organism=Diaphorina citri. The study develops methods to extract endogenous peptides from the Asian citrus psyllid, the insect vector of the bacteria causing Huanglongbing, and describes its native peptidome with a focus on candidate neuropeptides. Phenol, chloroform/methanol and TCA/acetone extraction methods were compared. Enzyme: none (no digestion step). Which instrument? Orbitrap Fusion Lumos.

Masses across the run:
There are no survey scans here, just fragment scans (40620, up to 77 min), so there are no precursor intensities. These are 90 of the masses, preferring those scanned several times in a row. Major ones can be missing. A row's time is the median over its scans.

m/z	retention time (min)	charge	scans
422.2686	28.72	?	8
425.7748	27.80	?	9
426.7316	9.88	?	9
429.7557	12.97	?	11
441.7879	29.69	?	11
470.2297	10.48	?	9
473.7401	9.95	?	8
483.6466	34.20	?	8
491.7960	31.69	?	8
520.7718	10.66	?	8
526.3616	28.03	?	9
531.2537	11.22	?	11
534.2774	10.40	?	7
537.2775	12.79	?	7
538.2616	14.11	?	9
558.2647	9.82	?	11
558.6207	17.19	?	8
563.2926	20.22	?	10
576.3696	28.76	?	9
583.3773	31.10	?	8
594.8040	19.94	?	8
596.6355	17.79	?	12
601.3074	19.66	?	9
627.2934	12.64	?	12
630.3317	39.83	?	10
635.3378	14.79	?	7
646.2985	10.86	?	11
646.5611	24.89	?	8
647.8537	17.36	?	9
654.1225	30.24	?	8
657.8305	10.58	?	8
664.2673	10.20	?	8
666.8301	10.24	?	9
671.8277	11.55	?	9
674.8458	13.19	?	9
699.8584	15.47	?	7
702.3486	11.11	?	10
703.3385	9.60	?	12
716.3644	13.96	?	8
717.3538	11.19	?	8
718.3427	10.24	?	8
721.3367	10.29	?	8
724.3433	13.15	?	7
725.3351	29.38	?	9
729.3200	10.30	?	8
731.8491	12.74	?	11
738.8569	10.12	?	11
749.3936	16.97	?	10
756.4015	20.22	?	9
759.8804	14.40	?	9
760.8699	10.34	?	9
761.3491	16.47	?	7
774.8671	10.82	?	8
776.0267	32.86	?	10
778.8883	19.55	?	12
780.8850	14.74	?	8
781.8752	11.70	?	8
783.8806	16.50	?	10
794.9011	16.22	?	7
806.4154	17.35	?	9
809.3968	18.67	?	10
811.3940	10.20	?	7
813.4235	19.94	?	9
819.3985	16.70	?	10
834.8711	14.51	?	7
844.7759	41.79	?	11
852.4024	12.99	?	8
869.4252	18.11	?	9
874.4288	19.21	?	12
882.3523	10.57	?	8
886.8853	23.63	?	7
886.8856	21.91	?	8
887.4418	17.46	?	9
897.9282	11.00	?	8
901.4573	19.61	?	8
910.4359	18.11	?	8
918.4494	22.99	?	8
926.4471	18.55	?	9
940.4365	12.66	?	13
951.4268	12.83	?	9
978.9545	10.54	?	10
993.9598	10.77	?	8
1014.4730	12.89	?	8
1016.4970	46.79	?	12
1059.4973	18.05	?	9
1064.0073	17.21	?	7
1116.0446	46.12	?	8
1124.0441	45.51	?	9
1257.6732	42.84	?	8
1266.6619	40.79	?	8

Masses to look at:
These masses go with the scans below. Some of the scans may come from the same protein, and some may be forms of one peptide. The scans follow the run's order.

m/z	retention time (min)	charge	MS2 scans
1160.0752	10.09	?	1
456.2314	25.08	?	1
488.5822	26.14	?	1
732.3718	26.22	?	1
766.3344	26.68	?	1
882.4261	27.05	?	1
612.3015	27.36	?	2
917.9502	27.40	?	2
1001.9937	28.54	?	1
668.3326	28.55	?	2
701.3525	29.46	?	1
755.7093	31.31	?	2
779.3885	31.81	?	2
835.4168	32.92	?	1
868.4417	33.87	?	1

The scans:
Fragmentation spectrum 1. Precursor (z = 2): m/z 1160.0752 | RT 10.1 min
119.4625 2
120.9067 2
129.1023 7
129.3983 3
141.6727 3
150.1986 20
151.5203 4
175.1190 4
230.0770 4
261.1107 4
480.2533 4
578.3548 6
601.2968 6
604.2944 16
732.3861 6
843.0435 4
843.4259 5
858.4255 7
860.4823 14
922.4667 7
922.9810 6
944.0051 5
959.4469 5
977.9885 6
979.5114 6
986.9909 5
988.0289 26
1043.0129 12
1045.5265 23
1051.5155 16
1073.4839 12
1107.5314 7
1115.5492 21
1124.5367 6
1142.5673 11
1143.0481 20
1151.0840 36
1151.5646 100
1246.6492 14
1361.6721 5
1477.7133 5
Leading candidate: NDDKKNKDDEEKKKKEEQA
Assignment confidence: 0.99
From: Paraplegin-like (LOC103519640, A0A3Q0JEP5)
Assignments: 604.2944 = y5; 732.3861 = y6; 860.4823 = y7; 1246.6492 = y10; 1361.6721 = y11; 988.0289 = y16++; 1045.5265 = y17++; 230.0770 = b2; 601.2968 = b5; 843.4259 = b7; 1073.4839 = b9; 858.4255 = b14++; 922.4667 = b15++; 986.9909 = b16++; 1051.5155 = b17++; 1115.5492 = b18++; 979.5114 = y16-NH3++; 977.9885 = b16-H2O++; 1043.0129 = b17-NH3++; 1151.0840 = prec-H2O++; 1151.5646 = prec-NH3++

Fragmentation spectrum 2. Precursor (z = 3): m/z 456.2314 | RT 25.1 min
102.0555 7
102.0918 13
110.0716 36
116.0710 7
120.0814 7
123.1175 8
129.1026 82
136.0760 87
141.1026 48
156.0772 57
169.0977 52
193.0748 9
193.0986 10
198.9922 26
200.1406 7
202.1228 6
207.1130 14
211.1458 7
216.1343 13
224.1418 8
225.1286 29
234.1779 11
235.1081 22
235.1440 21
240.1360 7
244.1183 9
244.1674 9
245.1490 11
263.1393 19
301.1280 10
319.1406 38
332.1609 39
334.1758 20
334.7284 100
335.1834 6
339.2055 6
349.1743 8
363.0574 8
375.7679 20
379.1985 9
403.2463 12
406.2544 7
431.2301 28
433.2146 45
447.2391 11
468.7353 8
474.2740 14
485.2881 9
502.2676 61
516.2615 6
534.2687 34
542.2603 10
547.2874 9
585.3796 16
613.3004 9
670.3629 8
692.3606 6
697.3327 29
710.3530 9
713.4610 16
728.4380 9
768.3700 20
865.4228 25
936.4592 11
Leading candidate: PAYVAPAYSKYH
Assignment confidence: 0.99
From: Uncharacterized protein LOC103515362 (LOC103515362, A0A1S3DBS1)
Assignments: 156.0772 = y1; 319.1406 = y2; 447.2391 = y3; 534.2687 = y4; 697.3327 = y5; 768.3700 = y6; 865.4228 = y7; 433.2146 = y7++; 936.4592 = y8; 468.7353 = y8++; 169.0977 = b2; 332.1609 = b3; 431.2301 = b4; 502.2676 = b5; 670.3629 = b7; 301.1280 = y2-H2O; 516.2615 = y4-H2O; 141.1026 = a2; 474.2740 = a5; 207.1130 = AY-CO internal; 216.1343 = SK internal; 235.1081 = AY internal; 235.1440 = YV-CO internal; 240.1360 = APA internal; 263.1393 = YV internal; 334.1758 = AYV internal; 339.2055 = VAPA internal; 379.1985 = YSK internal; 542.2603 = YSKY internal; 547.2874 = PAYSK internal; 710.3530 = PAYSKY internal; 110.0716 = imm. H; 136.0760 = imm. Y

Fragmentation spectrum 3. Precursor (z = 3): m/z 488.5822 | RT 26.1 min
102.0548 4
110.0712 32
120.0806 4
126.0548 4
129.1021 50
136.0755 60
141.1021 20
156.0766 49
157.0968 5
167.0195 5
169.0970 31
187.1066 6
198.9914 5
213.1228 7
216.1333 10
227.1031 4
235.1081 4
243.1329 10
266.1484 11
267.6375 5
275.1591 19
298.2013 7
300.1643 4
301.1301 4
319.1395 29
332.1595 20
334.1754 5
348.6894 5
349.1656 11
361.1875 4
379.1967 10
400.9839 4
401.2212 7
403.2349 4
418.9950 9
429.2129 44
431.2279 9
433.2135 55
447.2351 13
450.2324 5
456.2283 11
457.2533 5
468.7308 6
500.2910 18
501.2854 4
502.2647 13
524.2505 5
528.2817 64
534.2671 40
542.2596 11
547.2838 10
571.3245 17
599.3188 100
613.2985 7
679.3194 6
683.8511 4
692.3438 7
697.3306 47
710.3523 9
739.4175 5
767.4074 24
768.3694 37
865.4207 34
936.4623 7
Relative to scan 2, the neutral mass is about 97.05 Da heavier. The peaks in common include that scan's y3, y4, y5, y6, y7, y7++, y8 and y8++. Moved by the same mass: scan 2's b2 to 266.1484 (b3 here), b3 to 429.2129 (b4 here), b4 to 528.2817 (b5 here), b5 to 599.3188 (b6 here), b7 to 767.4074 (b8 here).
Leading candidate: PPAYVAPAYSKYH
Assignment confidence: 0.99
From: Uncharacterized protein LOC103515362 (LOC103515362, A0A1S3DBS1)
Assignments: 156.0766 = y1; 319.1395 = y2; 447.2351 = y3; 534.2671 = y4; 267.6375 = y4++; 697.3306 = y5; 349.1656 = y5++; 768.3694 = y6; 865.4207 = y7; 433.2135 = y7++; 936.4623 = y8; 468.7308 = y8++; 456.2283 = y12+++; 266.1484 = b3; 429.2129 = b4; 528.2817 = b5; 599.3188 = b6; 767.4074 = b8; 301.1301 = y2-H2O; 679.3194 = y5-H2O; 401.2212 = a4; 571.3245 = a6; 739.4175 = a8; 141.1021 = PA-CO internal; 169.0970 = PA internal; 216.1333 = SK internal; 235.1081 = AY internal; 332.1595 = PAY internal; 334.1754 = AYV internal; 361.1875 = YSK-H2O internal; 379.1967 = YSK internal; 431.2279 = PAYV internal; 450.2324 = AYSK internal; 502.2647 = PAYVA internal; 542.2596 = YSKY internal; 547.2838 = PAYSK internal; 710.3523 = PAYSKY internal; 110.0712 = imm. H; 136.0755 = imm. Y

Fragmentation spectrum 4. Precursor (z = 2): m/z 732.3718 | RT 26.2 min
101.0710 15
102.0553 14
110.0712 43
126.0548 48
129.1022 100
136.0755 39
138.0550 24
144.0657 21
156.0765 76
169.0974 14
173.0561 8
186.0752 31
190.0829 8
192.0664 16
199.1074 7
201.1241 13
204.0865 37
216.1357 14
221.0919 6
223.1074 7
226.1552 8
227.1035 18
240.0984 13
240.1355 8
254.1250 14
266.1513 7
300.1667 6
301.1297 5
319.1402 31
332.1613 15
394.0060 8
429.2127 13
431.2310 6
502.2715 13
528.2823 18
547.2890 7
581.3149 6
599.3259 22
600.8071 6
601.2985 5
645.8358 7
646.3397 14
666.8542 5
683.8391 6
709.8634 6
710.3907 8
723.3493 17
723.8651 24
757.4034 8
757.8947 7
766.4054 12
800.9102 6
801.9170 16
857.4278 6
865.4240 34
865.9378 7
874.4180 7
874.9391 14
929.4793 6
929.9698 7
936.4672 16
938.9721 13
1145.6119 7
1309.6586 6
The same neutral mass as scan 3, in a different charge state and at about the same time. Recurring here: that scan's b3, b4, b5, b6, y1, y2, y7 and y8.
Leading candidate: PPAYVAPAYSKYH
Assignment confidence: 0.98
From: Uncharacterized protein LOC103515362 (LOC103515362, A0A1S3DBS1)
Assignments: 156.0765 = y1; 319.1402 = y2; 865.4240 = y7; 936.4672 = y8; 683.8391 = y12++; 266.1513 = b3; 429.2127 = b4; 528.2823 = b5; 599.3259 = b6; 1145.6119 = b11; 301.1297 = y2-H2O; 581.3149 = b6-H2O; 645.8358 = b12-H2O++; 723.8651 = prec-NH3++; 240.1355 = APA internal; 332.1613 = PAY internal; 431.2310 = PAYV internal; 547.2890 = PAYSK internal; 110.0712 = imm. H; 136.0755 = imm. Y

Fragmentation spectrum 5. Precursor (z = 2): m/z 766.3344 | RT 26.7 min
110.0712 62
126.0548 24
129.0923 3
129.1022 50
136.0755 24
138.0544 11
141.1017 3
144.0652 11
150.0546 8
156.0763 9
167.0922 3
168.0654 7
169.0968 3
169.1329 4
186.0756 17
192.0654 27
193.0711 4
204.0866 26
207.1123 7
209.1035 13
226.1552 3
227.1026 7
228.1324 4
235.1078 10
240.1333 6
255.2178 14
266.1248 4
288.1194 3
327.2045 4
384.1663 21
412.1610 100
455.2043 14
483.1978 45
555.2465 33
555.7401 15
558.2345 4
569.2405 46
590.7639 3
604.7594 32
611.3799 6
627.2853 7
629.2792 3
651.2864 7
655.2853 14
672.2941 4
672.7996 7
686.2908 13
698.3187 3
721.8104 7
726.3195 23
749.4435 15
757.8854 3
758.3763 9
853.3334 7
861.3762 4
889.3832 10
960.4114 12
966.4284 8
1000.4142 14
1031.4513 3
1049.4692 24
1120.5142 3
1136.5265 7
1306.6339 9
Leading candidate: (pyro)-QYHAPAYEGHAYAA
Assignment confidence: 0.99
From: Uncharacterized protein LOC103515362 (LOC103515362, A0A1S3DBS1)
Assignments: 1049.4692 = y10; 1120.5142 = y11; 629.2792 = y12++; 412.1610 = b3; 483.1978 = b4; 651.2864 = b6; 1000.4142 = b9; 569.2405 = b10++; 604.7594 = b11++; 686.2908 = b12++; 721.8104 = b13++; 1031.4513 = y10-H2O; 384.1663 = a3; 455.2043 = a4; 141.1017 = AP-CO internal; 169.0968 = AP internal; 207.1123 = AY-CO internal; 209.1035 = HA internal; 235.1078 = AY internal; 240.1333 = APA internal; 266.1248 = GHA internal; 655.2853 = PAYEGH internal; 110.0712 = imm. H; 136.0755 = imm. Y

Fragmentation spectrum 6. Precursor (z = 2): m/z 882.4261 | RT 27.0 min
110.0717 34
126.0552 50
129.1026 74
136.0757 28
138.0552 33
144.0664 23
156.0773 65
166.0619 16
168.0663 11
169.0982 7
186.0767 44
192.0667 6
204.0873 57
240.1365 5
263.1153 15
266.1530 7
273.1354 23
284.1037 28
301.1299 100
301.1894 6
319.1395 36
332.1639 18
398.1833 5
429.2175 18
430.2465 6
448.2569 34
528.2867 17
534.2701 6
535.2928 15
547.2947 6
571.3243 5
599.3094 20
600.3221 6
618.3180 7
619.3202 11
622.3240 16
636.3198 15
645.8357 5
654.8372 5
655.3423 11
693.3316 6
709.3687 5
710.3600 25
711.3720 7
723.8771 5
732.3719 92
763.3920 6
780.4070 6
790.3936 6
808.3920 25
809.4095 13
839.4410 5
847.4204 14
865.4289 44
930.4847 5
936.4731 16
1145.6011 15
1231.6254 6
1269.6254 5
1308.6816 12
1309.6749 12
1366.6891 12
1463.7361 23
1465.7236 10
Relative to scan 4, this peptide measures about 300.11 Da heavier. Shared peaks include that scan's y1, y2, y7 and y8.
Leading candidate: YHPPAYVAPAYSKYH
Assignment confidence: 0.90
From: Uncharacterized protein LOC103515362 (LOC103515362, A0A1S3DBS1)
Assignments: 156.0773 = y1; 319.1395 = y2; 534.2701 = y4; 865.4289 = y7; 936.4731 = y8; 1269.6254 = y11; 1366.6891 = y12; 1463.7361 = y13; 732.3719 = y13++; 301.1299 = b2; 398.1833 = b3; 847.4204 = y7-H2O; 273.1354 = a2; 240.1365 = APA internal; 266.1530 = PPA internal; 332.1639 = PAY internal; 429.2175 = PPAY internal; 528.2867 = PPAYV internal; 110.0717 = imm. H; 136.0757 = imm. Y

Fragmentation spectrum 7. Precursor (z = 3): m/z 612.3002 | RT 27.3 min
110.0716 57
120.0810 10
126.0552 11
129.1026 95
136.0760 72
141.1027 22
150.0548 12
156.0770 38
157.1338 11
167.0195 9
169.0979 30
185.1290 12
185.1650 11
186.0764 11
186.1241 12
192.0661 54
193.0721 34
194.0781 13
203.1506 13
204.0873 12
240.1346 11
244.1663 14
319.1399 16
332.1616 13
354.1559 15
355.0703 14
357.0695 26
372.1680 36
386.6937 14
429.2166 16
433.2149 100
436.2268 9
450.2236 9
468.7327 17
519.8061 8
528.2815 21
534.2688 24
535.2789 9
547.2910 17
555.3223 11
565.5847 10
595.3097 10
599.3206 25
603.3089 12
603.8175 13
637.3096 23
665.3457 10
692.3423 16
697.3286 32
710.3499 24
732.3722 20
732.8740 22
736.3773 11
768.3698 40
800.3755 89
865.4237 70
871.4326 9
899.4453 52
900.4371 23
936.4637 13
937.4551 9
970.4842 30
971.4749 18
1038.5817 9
Relative to scan 6, this peptide measures about 71.04 Da heavier. Shared peaks include scan 6's y1, y2, y4, y7, y8 and y13++. Moved by the same mass: that scan's b2 to 372.1680 (b3 here).
Leading candidate: AYHPPAYVAPAYSKYH
Assignment confidence: 0.99
From: Uncharacterized protein LOC103515362 (LOC103515362, A0A1S3DBS1)
Assignments: 156.0770 = y1; 319.1399 = y2; 534.2688 = y4; 697.3286 = y5; 768.3698 = y6; 865.4237 = y7; 433.2149 = y7++; 936.4637 = y8; 468.7327 = y8++; 732.3722 = y13++; 372.1680 = b3; 637.3096 = b6; 800.3755 = b7; 899.4453 = b8; 450.2236 = b8++; 970.4842 = b9; 354.1559 = b3-H2O; 141.1027 = PA-CO internal; 169.0979 = PA internal; 240.1346 = APA internal; 332.1616 = PAY internal; 429.2166 = PPAY internal; 528.2815 = PPAYV internal; 547.2910 = PAYSK internal; 599.3206 = PPAYVA internal; 710.3499 = PAYSKY internal; 110.0716 = imm. H; 136.0760 = imm. Y; 732.8740 = y13++ M+1

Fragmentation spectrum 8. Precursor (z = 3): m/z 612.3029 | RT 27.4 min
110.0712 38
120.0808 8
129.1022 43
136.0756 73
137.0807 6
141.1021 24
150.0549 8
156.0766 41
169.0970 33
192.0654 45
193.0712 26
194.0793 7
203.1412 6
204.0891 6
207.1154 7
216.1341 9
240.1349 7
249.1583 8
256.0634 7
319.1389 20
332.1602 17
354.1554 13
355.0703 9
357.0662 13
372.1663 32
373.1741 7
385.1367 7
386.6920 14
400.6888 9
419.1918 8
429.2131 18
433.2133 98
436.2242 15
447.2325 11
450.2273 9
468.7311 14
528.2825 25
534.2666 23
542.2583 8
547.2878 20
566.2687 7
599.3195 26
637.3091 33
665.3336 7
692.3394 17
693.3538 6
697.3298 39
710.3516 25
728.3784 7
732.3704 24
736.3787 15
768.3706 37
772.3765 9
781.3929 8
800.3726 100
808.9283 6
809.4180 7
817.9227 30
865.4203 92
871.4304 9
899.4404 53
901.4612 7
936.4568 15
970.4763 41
Same precursor as scan 7 and at about the same time. The peaks in common include scan 7's y4, y5, y6, y7, y7++, y8, y8++ and y13++.
Leading candidate: AYHPPAYVAPAYSKYH
Assignment confidence: 0.99
From: Uncharacterized protein LOC103515362 (LOC103515362, A0A1S3DBS1)
Assignments: 156.0766 = y1; 319.1389 = y2; 447.2325 = y3; 534.2666 = y4; 697.3298 = y5; 768.3706 = y6; 865.4203 = y7; 433.2133 = y7++; 936.4568 = y8; 468.7311 = y8++; 732.3704 = y13++; 372.1663 = b3; 566.2687 = b5; 637.3091 = b6; 800.3726 = b7; 400.6888 = b7++; 899.4404 = b8; 450.2273 = b8++; 970.4763 = b9; 354.1554 = b3-H2O; 207.1154 = a2; 772.3765 = a7; 141.1021 = PA-CO internal; 169.0970 = PA internal; 216.1341 = SK internal; 240.1349 = APA internal; 332.1602 = PAY internal; 419.1918 = PAYS internal; 429.2131 = PPAY internal; 528.2825 = PPAYV internal; 542.2583 = YSKY internal; 547.2878 = PAYSK internal; 599.3195 = PPAYVA internal; 710.3516 = PAYSKY internal; 110.0712 = imm. H; 136.0756 = imm. Y; 137.0807 = imm. Y M+1

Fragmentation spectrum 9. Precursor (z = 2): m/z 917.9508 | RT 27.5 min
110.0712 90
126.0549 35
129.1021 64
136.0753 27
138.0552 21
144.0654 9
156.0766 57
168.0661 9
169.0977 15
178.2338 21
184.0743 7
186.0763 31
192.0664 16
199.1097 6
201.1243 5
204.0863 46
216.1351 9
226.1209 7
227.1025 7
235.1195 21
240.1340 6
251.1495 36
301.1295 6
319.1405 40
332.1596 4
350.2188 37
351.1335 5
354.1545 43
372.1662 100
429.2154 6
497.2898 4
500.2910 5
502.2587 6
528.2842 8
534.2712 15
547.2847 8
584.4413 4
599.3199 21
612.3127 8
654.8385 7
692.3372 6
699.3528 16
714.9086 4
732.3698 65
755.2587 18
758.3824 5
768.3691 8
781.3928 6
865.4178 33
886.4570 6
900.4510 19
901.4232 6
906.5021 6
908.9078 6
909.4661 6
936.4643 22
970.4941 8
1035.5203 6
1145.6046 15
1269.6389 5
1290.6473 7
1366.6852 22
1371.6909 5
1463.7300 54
Same neutral mass as scan 8, in a different charge state and at about the same time. Shared peaks include that scan's b9, y1, y2, y4, y6, y7, y8 and y13++.
Leading candidate: AYHPPAYVAPAYSKYH
Assignment confidence: 0.99
From: Uncharacterized protein LOC103515362 (LOC103515362, A0A1S3DBS1)
Assignments: 156.0766 = y1; 319.1405 = y2; 534.2712 = y4; 768.3691 = y6; 865.4178 = y7; 936.4643 = y8; 1035.5203 = y9; 1269.6389 = y11; 1366.6852 = y12; 1463.7300 = y13; 732.3698 = y13++; 372.1662 = b3; 970.4941 = b9; 301.1295 = y2-H2O; 354.1545 = b3-H2O; 169.0977 = PA internal; 216.1351 = SK internal; 235.1195 = HP internal; 240.1340 = APA internal; 332.1596 = PAY internal; 429.2154 = PPAY internal; 528.2842 = PPAYV internal; 547.2847 = PAYSK internal; 599.3199 = PPAYVA internal; 110.0712 = imm. H; 136.0753 = imm. Y

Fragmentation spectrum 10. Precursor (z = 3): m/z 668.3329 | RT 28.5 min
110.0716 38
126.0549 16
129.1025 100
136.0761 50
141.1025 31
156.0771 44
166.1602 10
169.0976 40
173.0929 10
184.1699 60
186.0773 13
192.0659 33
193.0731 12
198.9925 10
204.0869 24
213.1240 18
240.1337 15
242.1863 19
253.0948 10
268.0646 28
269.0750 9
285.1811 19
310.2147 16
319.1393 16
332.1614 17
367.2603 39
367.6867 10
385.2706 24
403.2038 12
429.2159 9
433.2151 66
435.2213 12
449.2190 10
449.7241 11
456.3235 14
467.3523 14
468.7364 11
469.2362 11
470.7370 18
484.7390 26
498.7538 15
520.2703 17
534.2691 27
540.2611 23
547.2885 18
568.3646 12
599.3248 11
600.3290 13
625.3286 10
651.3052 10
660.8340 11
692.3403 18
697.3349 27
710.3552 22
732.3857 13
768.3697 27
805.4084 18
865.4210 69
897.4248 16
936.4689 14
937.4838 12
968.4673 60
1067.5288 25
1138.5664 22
Relative to scan 9, this peptide measures about 168.09 Da heavier. Shared peaks include that scan's y1, y2, y4, y6, y7 and y8. Shifted by that mass: scan 9's b3 to 540.2611 (b5 here), b9 to 1138.5664 (b11 here).
Leading candidate: APAYHPPAYVAPAYSKYH
Assignment confidence: 0.99
From: Uncharacterized protein LOC103515362 (LOC103515362, A0A1S3DBS1)
Assignments: 156.0771 = y1; 319.1393 = y2; 534.2691 = y4; 697.3349 = y5; 768.3697 = y6; 865.4210 = y7; 433.2151 = y7++; 936.4689 = y8; 468.7364 = y8++; 169.0976 = b2; 240.1337 = b3; 403.2038 = b4; 540.2611 = b5; 367.6867 = b7++; 805.4084 = b8; 968.4673 = b9; 484.7390 = b9++; 1067.5288 = b10; 1138.5664 = b11; 141.1025 = a2; 332.1614 = PAY internal; 429.2159 = PPAY internal; 547.2885 = PAYSK internal; 599.3248 = PPAYVA internal; 710.3552 = PAYSKY internal; 110.0716 = imm. H; 136.0761 = imm. Y; 469.2362 = y8++ M+1

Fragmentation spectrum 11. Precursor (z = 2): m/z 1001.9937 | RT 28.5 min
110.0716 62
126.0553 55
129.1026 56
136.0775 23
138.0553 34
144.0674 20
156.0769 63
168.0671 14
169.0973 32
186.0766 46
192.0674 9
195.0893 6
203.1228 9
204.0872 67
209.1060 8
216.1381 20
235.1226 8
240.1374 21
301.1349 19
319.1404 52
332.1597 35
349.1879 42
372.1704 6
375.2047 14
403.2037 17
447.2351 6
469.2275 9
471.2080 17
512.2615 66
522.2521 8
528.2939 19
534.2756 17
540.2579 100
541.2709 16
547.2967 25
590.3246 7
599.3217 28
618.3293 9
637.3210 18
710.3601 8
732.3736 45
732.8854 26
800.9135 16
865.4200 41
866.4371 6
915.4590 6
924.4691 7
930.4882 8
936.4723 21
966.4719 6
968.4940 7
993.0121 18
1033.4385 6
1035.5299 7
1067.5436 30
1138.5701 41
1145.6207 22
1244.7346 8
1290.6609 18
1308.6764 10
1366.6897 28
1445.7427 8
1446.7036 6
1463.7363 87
The same neutral mass as scan 10, at another charge and at about the same time. Shared peaks include scan 10's b5, b10, b11, y1, y2, y4, y7 and y8.
Leading candidate: APAYHPPAYVAPAYSKYH
Assignment confidence: 0.99
From: Uncharacterized protein LOC103515362 (LOC103515362, A0A1S3DBS1)
Assignments: 156.0769 = y1; 319.1404 = y2; 447.2351 = y3; 534.2756 = y4; 865.4200 = y7; 936.4723 = y8; 1035.5299 = y9; 1366.6897 = y12; 1463.7363 = y13; 732.3736 = y13++; 800.9135 = y14++; 966.4719 = y17++; 169.0973 = b2; 240.1374 = b3; 403.2037 = b4; 540.2579 = b5; 637.3210 = b6; 1067.5436 = b10; 1138.5701 = b11; 924.4691 = b17++; 1445.7427 = y13-H2O; 1446.7036 = y13-NH3; 522.2521 = b5-H2O; 915.4590 = b17-H2O++; 375.2047 = a4; 512.2615 = a5; 332.1597 = PAY internal; 372.1704 = AYH internal; 599.3217 = PPAYVA internal; 110.0716 = imm. H; 136.0775 = imm. Y

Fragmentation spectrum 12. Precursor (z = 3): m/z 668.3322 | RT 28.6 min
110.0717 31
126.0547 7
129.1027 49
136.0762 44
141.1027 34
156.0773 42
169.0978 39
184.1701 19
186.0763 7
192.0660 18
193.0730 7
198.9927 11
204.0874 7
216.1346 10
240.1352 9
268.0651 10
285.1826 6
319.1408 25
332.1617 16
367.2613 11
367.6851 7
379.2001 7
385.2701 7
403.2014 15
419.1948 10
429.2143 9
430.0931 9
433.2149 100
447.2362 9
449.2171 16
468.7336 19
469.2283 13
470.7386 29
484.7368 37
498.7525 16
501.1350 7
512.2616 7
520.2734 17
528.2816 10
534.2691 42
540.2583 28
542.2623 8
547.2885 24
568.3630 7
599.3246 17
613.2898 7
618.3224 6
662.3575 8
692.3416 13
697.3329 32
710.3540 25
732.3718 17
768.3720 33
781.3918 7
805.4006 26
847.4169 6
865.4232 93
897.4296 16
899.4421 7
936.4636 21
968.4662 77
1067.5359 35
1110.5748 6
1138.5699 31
The same neutral mass as scan 11, in a different charge state and at about the same time. The peaks in common include scan 11's b11, y1, y2, y3, y4, y7, y8 and y13++.
Leading candidate: APAYHPPAYVAPAYSKYH
Assignment confidence: 0.99
From: Uncharacterized protein LOC103515362 (LOC103515362, A0A1S3DBS1)
Assignments: 156.0773 = y1; 319.1408 = y2; 447.2362 = y3; 534.2691 = y4; 697.3329 = y5; 768.3720 = y6; 865.4232 = y7; 433.2149 = y7++; 936.4636 = y8; 468.7336 = y8++; 732.3718 = y13++; 169.0978 = b2; 240.1352 = b3; 403.2014 = b4; 540.2583 = b5; 367.6851 = b7++; 805.4006 = b8; 968.4662 = b9; 484.7368 = b9++; 1067.5359 = b10; 1138.5699 = b11; 618.3224 = b12++; 847.4169 = y7-H2O; 141.1027 = a2; 512.2616 = a5; 1110.5748 = a11; 216.1346 = SK internal; 332.1617 = PAY internal; 379.2001 = YSK internal; 419.1948 = PAYS internal; 429.2143 = PPAY internal; 528.2816 = PPAYV internal; 542.2623 = YSKY internal; 547.2885 = PAYSK internal; 599.3246 = PPAYVA internal; 710.3540 = PAYSKY internal; 110.0717 = imm. H; 136.0762 = imm. Y

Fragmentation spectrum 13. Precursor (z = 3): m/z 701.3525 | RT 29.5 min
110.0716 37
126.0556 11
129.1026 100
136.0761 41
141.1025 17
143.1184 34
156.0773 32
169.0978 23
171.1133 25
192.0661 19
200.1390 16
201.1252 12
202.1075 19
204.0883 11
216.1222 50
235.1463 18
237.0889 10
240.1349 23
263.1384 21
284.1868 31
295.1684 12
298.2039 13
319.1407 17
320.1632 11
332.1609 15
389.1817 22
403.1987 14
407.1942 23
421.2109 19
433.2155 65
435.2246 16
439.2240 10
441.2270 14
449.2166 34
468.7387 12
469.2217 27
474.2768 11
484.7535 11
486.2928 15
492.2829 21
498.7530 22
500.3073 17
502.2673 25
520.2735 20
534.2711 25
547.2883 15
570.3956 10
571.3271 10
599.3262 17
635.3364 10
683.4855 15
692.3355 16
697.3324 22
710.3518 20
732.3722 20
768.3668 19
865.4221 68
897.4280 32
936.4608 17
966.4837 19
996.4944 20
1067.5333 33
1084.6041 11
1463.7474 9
Against scan 10, this peptide measures about 99.06 Da heavier. Shared peaks include that scan's y2, y4, y5, y6, y7, y7++, y8 and y8++. Moved by the same mass: that scan's b4 to 502.2673 (b5 here), b9 to 1067.5333 (b10 here).
Leading candidate: VAPAYHPPAYVAPAYSKYH
Assignment confidence: 0.98
From: Uncharacterized protein LOC103515362 (LOC103515362, A0A1S3DBS1)
Assignments: 156.0773 = y1; 319.1407 = y2; 534.2711 = y4; 697.3324 = y5; 768.3668 = y6; 865.4221 = y7; 433.2155 = y7++; 936.4608 = y8; 468.7387 = y8++; 1463.7474 = y13; 732.3722 = y13++; 966.4837 = y17++; 171.1133 = b2; 502.2673 = b5; 320.1632 = b6++; 1067.5333 = b10; 143.1184 = a2; 240.1349 = APA internal; 332.1609 = PAY internal; 403.1987 = APAY internal; 469.2217 = PAYH internal; 547.2883 = PAYSK internal; 710.3518 = PAYSKY internal; 110.0716 = imm. H; 136.0761 = imm. Y

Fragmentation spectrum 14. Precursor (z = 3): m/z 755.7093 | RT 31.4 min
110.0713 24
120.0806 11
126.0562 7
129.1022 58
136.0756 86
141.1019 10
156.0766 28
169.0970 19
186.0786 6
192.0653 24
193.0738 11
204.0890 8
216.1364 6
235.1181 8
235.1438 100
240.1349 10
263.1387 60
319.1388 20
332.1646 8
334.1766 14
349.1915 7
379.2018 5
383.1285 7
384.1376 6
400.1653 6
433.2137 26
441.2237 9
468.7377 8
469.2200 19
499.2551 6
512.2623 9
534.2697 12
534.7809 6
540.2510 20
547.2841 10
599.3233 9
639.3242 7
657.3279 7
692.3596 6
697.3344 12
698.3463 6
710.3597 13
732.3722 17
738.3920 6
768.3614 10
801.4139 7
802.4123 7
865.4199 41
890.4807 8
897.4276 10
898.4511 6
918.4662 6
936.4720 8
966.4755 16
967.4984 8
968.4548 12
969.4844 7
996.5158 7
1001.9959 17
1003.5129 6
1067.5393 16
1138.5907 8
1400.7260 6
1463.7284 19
Compared with scan 13, this peptide measures about 163.07 Da heavier. Shared peaks include scan 13's y6, y7, y7++, y8, y8++, y13, y13++ and y17++. Moved by the same mass: that scan's b2 to 334.1766 (b3 here).
Leading candidate: YVAPAYHPPAYVAPAYSKYH
Assignment confidence: 0.99
From: Uncharacterized protein LOC103515362 (LOC103515362, A0A1S3DBS1)
Assignments: 156.0766 = y1; 319.1388 = y2; 534.2697 = y4; 697.3344 = y5; 768.3614 = y6; 865.4199 = y7; 433.2137 = y7++; 936.4720 = y8; 468.7377 = y8++; 1463.7284 = y13; 732.3722 = y13++; 966.4755 = y17++; 1001.9959 = y18++; 263.1387 = b2; 334.1766 = b3; 1067.5393 = b10; 1400.7260 = b13; 441.2237 = b8-H2O++; 235.1438 = a2; 141.1019 = AP-CO internal; 169.0970 = AP internal; 216.1364 = SK internal; 235.1181 = HP internal; 240.1349 = APA internal; 469.2200 = PAYH internal; 547.2841 = PAYSK internal; 599.3233 = PPAYVA internal; 110.0713 = imm. H; 136.0756 = imm. Y

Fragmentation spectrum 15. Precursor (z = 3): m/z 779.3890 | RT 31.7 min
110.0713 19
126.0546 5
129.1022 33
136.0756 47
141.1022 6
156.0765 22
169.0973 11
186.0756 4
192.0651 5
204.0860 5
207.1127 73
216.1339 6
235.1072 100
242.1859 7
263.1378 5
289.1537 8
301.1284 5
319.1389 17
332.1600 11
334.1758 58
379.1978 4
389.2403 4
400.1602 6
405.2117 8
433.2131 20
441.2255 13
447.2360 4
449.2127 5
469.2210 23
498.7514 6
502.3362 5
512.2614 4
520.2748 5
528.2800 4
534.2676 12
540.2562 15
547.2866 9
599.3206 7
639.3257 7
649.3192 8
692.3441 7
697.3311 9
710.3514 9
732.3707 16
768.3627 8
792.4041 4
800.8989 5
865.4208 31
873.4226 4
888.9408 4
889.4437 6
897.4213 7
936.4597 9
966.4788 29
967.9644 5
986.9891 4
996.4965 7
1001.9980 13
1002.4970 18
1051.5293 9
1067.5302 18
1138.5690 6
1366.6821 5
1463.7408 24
Relative to scan 14, this peptide measures about 71.04 Da heavier. Shared peaks include scan 14's y6, y7, y7++, y8, y13, y13++, y17++ and y18++. Shifted by that mass: scan 14's b2 to 334.1758 (b3 here), b3 to 405.2117 (b4 here), b10 to 1138.5690 (b11 here).
Leading candidate: AYVAPAYHPPAYVAPAYSKYH
Assignment confidence: 0.99
From: Uncharacterized protein LOC103515362 (LOC103515362, A0A1S3DBS1)
Assignments: 156.0765 = y1; 319.1389 = y2; 447.2360 = y3; 534.2676 = y4; 697.3311 = y5; 768.3627 = y6; 865.4208 = y7; 433.2131 = y7++; 936.4597 = y8; 1366.6821 = y12; 1463.7408 = y13; 732.3707 = y13++; 800.8989 = y14++; 966.4788 = y17++; 1001.9980 = y18++; 1051.5293 = y19++; 235.1072 = b2; 334.1758 = b3; 405.2117 = b4; 873.4226 = b8; 1067.5302 = b10; 1138.5690 = b11; 301.1284 = y2-H2O; 207.1127 = a2; 141.1022 = AP-CO internal; 169.0973 = AP internal; 216.1339 = SK internal; 263.1378 = YV internal; 332.1600 = PAY internal; 379.1978 = YSK internal; 469.2210 = PAYH internal; 528.2800 = PPAYV internal; 547.2866 = PAYSK internal; 599.3206 = PPAYVA internal; 710.3514 = PAYSKY internal; 110.0713 = imm. H; 136.0756 = imm. Y; 1002.4970 = y18++ M+1

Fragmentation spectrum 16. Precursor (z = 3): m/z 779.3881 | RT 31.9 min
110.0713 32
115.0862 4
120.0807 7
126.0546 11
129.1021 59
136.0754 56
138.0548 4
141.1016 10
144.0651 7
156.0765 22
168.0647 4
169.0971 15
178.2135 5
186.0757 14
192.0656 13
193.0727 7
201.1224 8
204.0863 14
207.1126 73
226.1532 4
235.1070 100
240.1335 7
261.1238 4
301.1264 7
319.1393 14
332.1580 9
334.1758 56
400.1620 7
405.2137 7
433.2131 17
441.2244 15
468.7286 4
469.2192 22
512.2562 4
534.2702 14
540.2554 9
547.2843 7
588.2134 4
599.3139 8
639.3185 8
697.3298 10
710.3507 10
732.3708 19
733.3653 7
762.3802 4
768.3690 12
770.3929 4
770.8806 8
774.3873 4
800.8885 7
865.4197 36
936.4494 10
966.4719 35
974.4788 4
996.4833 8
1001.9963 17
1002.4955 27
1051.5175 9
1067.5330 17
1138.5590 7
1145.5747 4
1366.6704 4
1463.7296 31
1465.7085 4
The same precursor as scan 15 and at about the same time. Recurring here: that scan's y8, y12, y13, y13++, y14++, y17++, y18++ and y19++.
Leading candidate: AYVAPAYHPPAYVAPAYSKYH
Assignment confidence: 0.99
From: Uncharacterized protein LOC103515362 (LOC103515362, A0A1S3DBS1)
Assignments: 156.0765 = y1; 319.1393 = y2; 534.2702 = y4; 697.3298 = y5; 768.3690 = y6; 865.4197 = y7; 433.2131 = y7++; 936.4494 = y8; 468.7286 = y8++; 1366.6704 = y12; 1463.7296 = y13; 732.3708 = y13++; 800.8885 = y14++; 966.4719 = y17++; 1001.9963 = y18++; 1051.5175 = y19++; 235.1070 = b2; 334.1758 = b3; 405.2137 = b4; 1067.5330 = b10; 1138.5590 = b11; 301.1264 = y2-H2O; 207.1126 = a2; 141.1016 = AP-CO internal; 169.0971 = AP internal; 240.1335 = APA internal; 332.1580 = PAY internal; 469.2192 = PAYH internal; 547.2843 = PAYSK internal; 599.3139 = PPAYVA internal; 710.3507 = PAYSKY internal; 110.0713 = imm. H; 136.0754 = imm. Y; 1002.4955 = y18++ M+1

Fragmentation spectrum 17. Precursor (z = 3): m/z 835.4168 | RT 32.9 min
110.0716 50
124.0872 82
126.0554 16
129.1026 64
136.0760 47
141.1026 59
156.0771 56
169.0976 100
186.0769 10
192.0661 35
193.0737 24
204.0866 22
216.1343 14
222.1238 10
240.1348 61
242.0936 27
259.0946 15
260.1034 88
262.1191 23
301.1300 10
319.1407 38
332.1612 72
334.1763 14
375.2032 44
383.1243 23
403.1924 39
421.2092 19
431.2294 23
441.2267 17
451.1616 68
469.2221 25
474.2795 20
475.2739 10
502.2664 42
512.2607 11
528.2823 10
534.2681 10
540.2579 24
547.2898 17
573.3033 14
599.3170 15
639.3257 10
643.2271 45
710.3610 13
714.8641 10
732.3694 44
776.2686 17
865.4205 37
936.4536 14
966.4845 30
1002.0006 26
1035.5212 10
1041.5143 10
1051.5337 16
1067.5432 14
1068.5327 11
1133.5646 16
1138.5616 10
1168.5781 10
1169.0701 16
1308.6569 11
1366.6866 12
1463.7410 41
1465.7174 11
Compared with scan 15, this peptide measures about 168.08 Da heavier. Recurring here: that scan's y7, y8, y12, y13, y13++, y17++, y18++ and y19++. Moved by the same mass: scan 15's b2 to 403.1924 (b4 here), b3 to 502.2664 (b5 here), b4 to 573.3033 (b6 here), b8 to 1041.5143 (b10 here).
Leading candidate: APAYVAPAYHPPAYVAPAYSKYH
Assignment confidence: 0.99
From: Uncharacterized protein LOC103515362 (LOC103515362, A0A1S3DBS1)
Assignments: 156.0771 = y1; 319.1407 = y2; 534.2681 = y4; 865.4205 = y7; 936.4536 = y8; 1035.5212 = y9; 1366.6866 = y12; 1463.7410 = y13; 732.3694 = y13++; 966.4845 = y17++; 1002.0006 = y18++; 1051.5337 = y19++; 1168.5781 = y21++; 169.0976 = b2; 240.1348 = b3; 403.1924 = b4; 502.2664 = b5; 573.3033 = b6; 1041.5143 = b10; 1138.5616 = b11; 301.1300 = y2-H2O; 222.1238 = b3-H2O; 512.2607 = b10-H2O++; 141.1026 = a2; 375.2032 = a4; 216.1343 = SK internal; 332.1612 = PAY internal; 334.1763 = AYV internal; 431.2294 = PAYV internal; 469.2221 = PAYH internal; 528.2823 = PPAYV internal; 547.2898 = PAYSK internal; 599.3170 = PAYVAP internal; 110.0716 = imm. H; 136.0760 = imm. Y; 1169.0701 = y21++ M+1

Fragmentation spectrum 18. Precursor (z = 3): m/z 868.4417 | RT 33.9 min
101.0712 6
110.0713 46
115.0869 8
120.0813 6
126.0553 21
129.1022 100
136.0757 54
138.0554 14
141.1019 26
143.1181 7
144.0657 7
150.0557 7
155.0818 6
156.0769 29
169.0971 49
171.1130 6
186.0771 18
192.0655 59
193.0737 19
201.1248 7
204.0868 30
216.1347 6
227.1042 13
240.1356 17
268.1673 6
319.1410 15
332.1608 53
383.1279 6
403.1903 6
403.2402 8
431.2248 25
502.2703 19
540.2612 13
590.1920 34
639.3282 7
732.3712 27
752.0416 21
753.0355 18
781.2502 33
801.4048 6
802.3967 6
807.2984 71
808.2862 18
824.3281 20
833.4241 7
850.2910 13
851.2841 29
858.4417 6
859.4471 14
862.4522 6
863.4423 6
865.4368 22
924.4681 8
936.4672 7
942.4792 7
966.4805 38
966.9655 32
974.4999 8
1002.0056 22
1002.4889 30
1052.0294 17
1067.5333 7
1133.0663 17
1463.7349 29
Against scan 17, this peptide measures about 99.07 Da heavier. The peaks in common include that scan's y1, y2, y7, y8, y13, y13++, y17++ and y18++. Moved by the same mass: scan 17's b2 to 268.1673 (b3 here), b4 to 502.2703 (b5 here).
Leading candidate: VAPAYVAPAYHPPAYVAPAYSKYH
Assignment confidence: 0.90
From: Uncharacterized protein LOC103515362 (LOC103515362, A0A1S3DBS1)
Assignments: 156.0769 = y1; 319.1410 = y2; 865.4368 = y7; 936.4672 = y8; 1463.7349 = y13; 732.3712 = y13++; 966.4805 = y17++; 1002.0056 = y18++; 1133.0663 = y20++; 171.1130 = b2; 268.1673 = b3; 502.2703 = b5; 143.1181 = a2; 862.4522 = prec-H2O+++; 240.1356 = APA internal; 332.1608 = PAY internal; 110.0713 = imm. H; 136.0757 = imm. Y

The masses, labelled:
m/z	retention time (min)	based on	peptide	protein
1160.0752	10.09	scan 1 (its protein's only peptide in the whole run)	NDDKKNKDDEEKKKKEEQA	Paraplegin-like (A0A3Q0JEP5) (rests on one peptide)
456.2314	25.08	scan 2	PAYVAPAYSKYH	Uncharacterized protein LOC103515362 (A0A1S3DBS1)
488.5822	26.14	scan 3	PPAYVAPAYSKYH	Uncharacterized protein LOC103515362 (A0A1S3DBS1)
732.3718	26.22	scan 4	PPAYVAPAYSKYH	Uncharacterized protein LOC103515362 (A0A1S3DBS1)
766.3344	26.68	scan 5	(pyro)-QYHAPAYEGHAYAA	Uncharacterized protein LOC103515362 (A0A1S3DBS1)
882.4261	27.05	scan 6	YHPPAYVAPAYSKYH	Uncharacterized protein LOC103515362 (A0A1S3DBS1)
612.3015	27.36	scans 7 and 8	AYHPPAYVAPAYSKYH	Uncharacterized protein LOC103515362 (A0A1S3DBS1)
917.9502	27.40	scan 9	AYHPPAYVAPAYSKYH	Uncharacterized protein LOC103515362 (A0A1S3DBS1)
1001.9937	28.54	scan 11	APAYHPPAYVAPAYSKYH	Uncharacterized protein LOC103515362 (A0A1S3DBS1)
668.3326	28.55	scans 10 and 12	APAYHPPAYVAPAYSKYH	Uncharacterized protein LOC103515362 (A0A1S3DBS1)
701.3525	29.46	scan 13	VAPAYHPPAYVAPAYSKYH	Uncharacterized protein LOC103515362 (A0A1S3DBS1)
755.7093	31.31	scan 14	YVAPAYHPPAYVAPAYSKYH	Uncharacterized protein LOC103515362 (A0A1S3DBS1)
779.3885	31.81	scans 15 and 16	AYVAPAYHPPAYVAPAYSKYH	Uncharacterized protein LOC103515362 (A0A1S3DBS1)
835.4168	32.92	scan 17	APAYVAPAYHPPAYVAPAYSKYH	Uncharacterized protein LOC103515362 (A0A1S3DBS1)
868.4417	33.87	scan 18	VAPAYVAPAYHPPAYVAPAYSKYH	Uncharacterized protein LOC103515362 (A0A1S3DBS1)

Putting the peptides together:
- Scans 2, 3, 4, 5, 6, 7, 8, 9, 10, 11, 12, 13, 14, 15, 16, 17 and 18: 11 peptides of Uncharacterized protein LOC103515362 (LOC103515362, A0A1S3DBS1). These scans cover residues 20-33 and 156-179 of its 527 residues.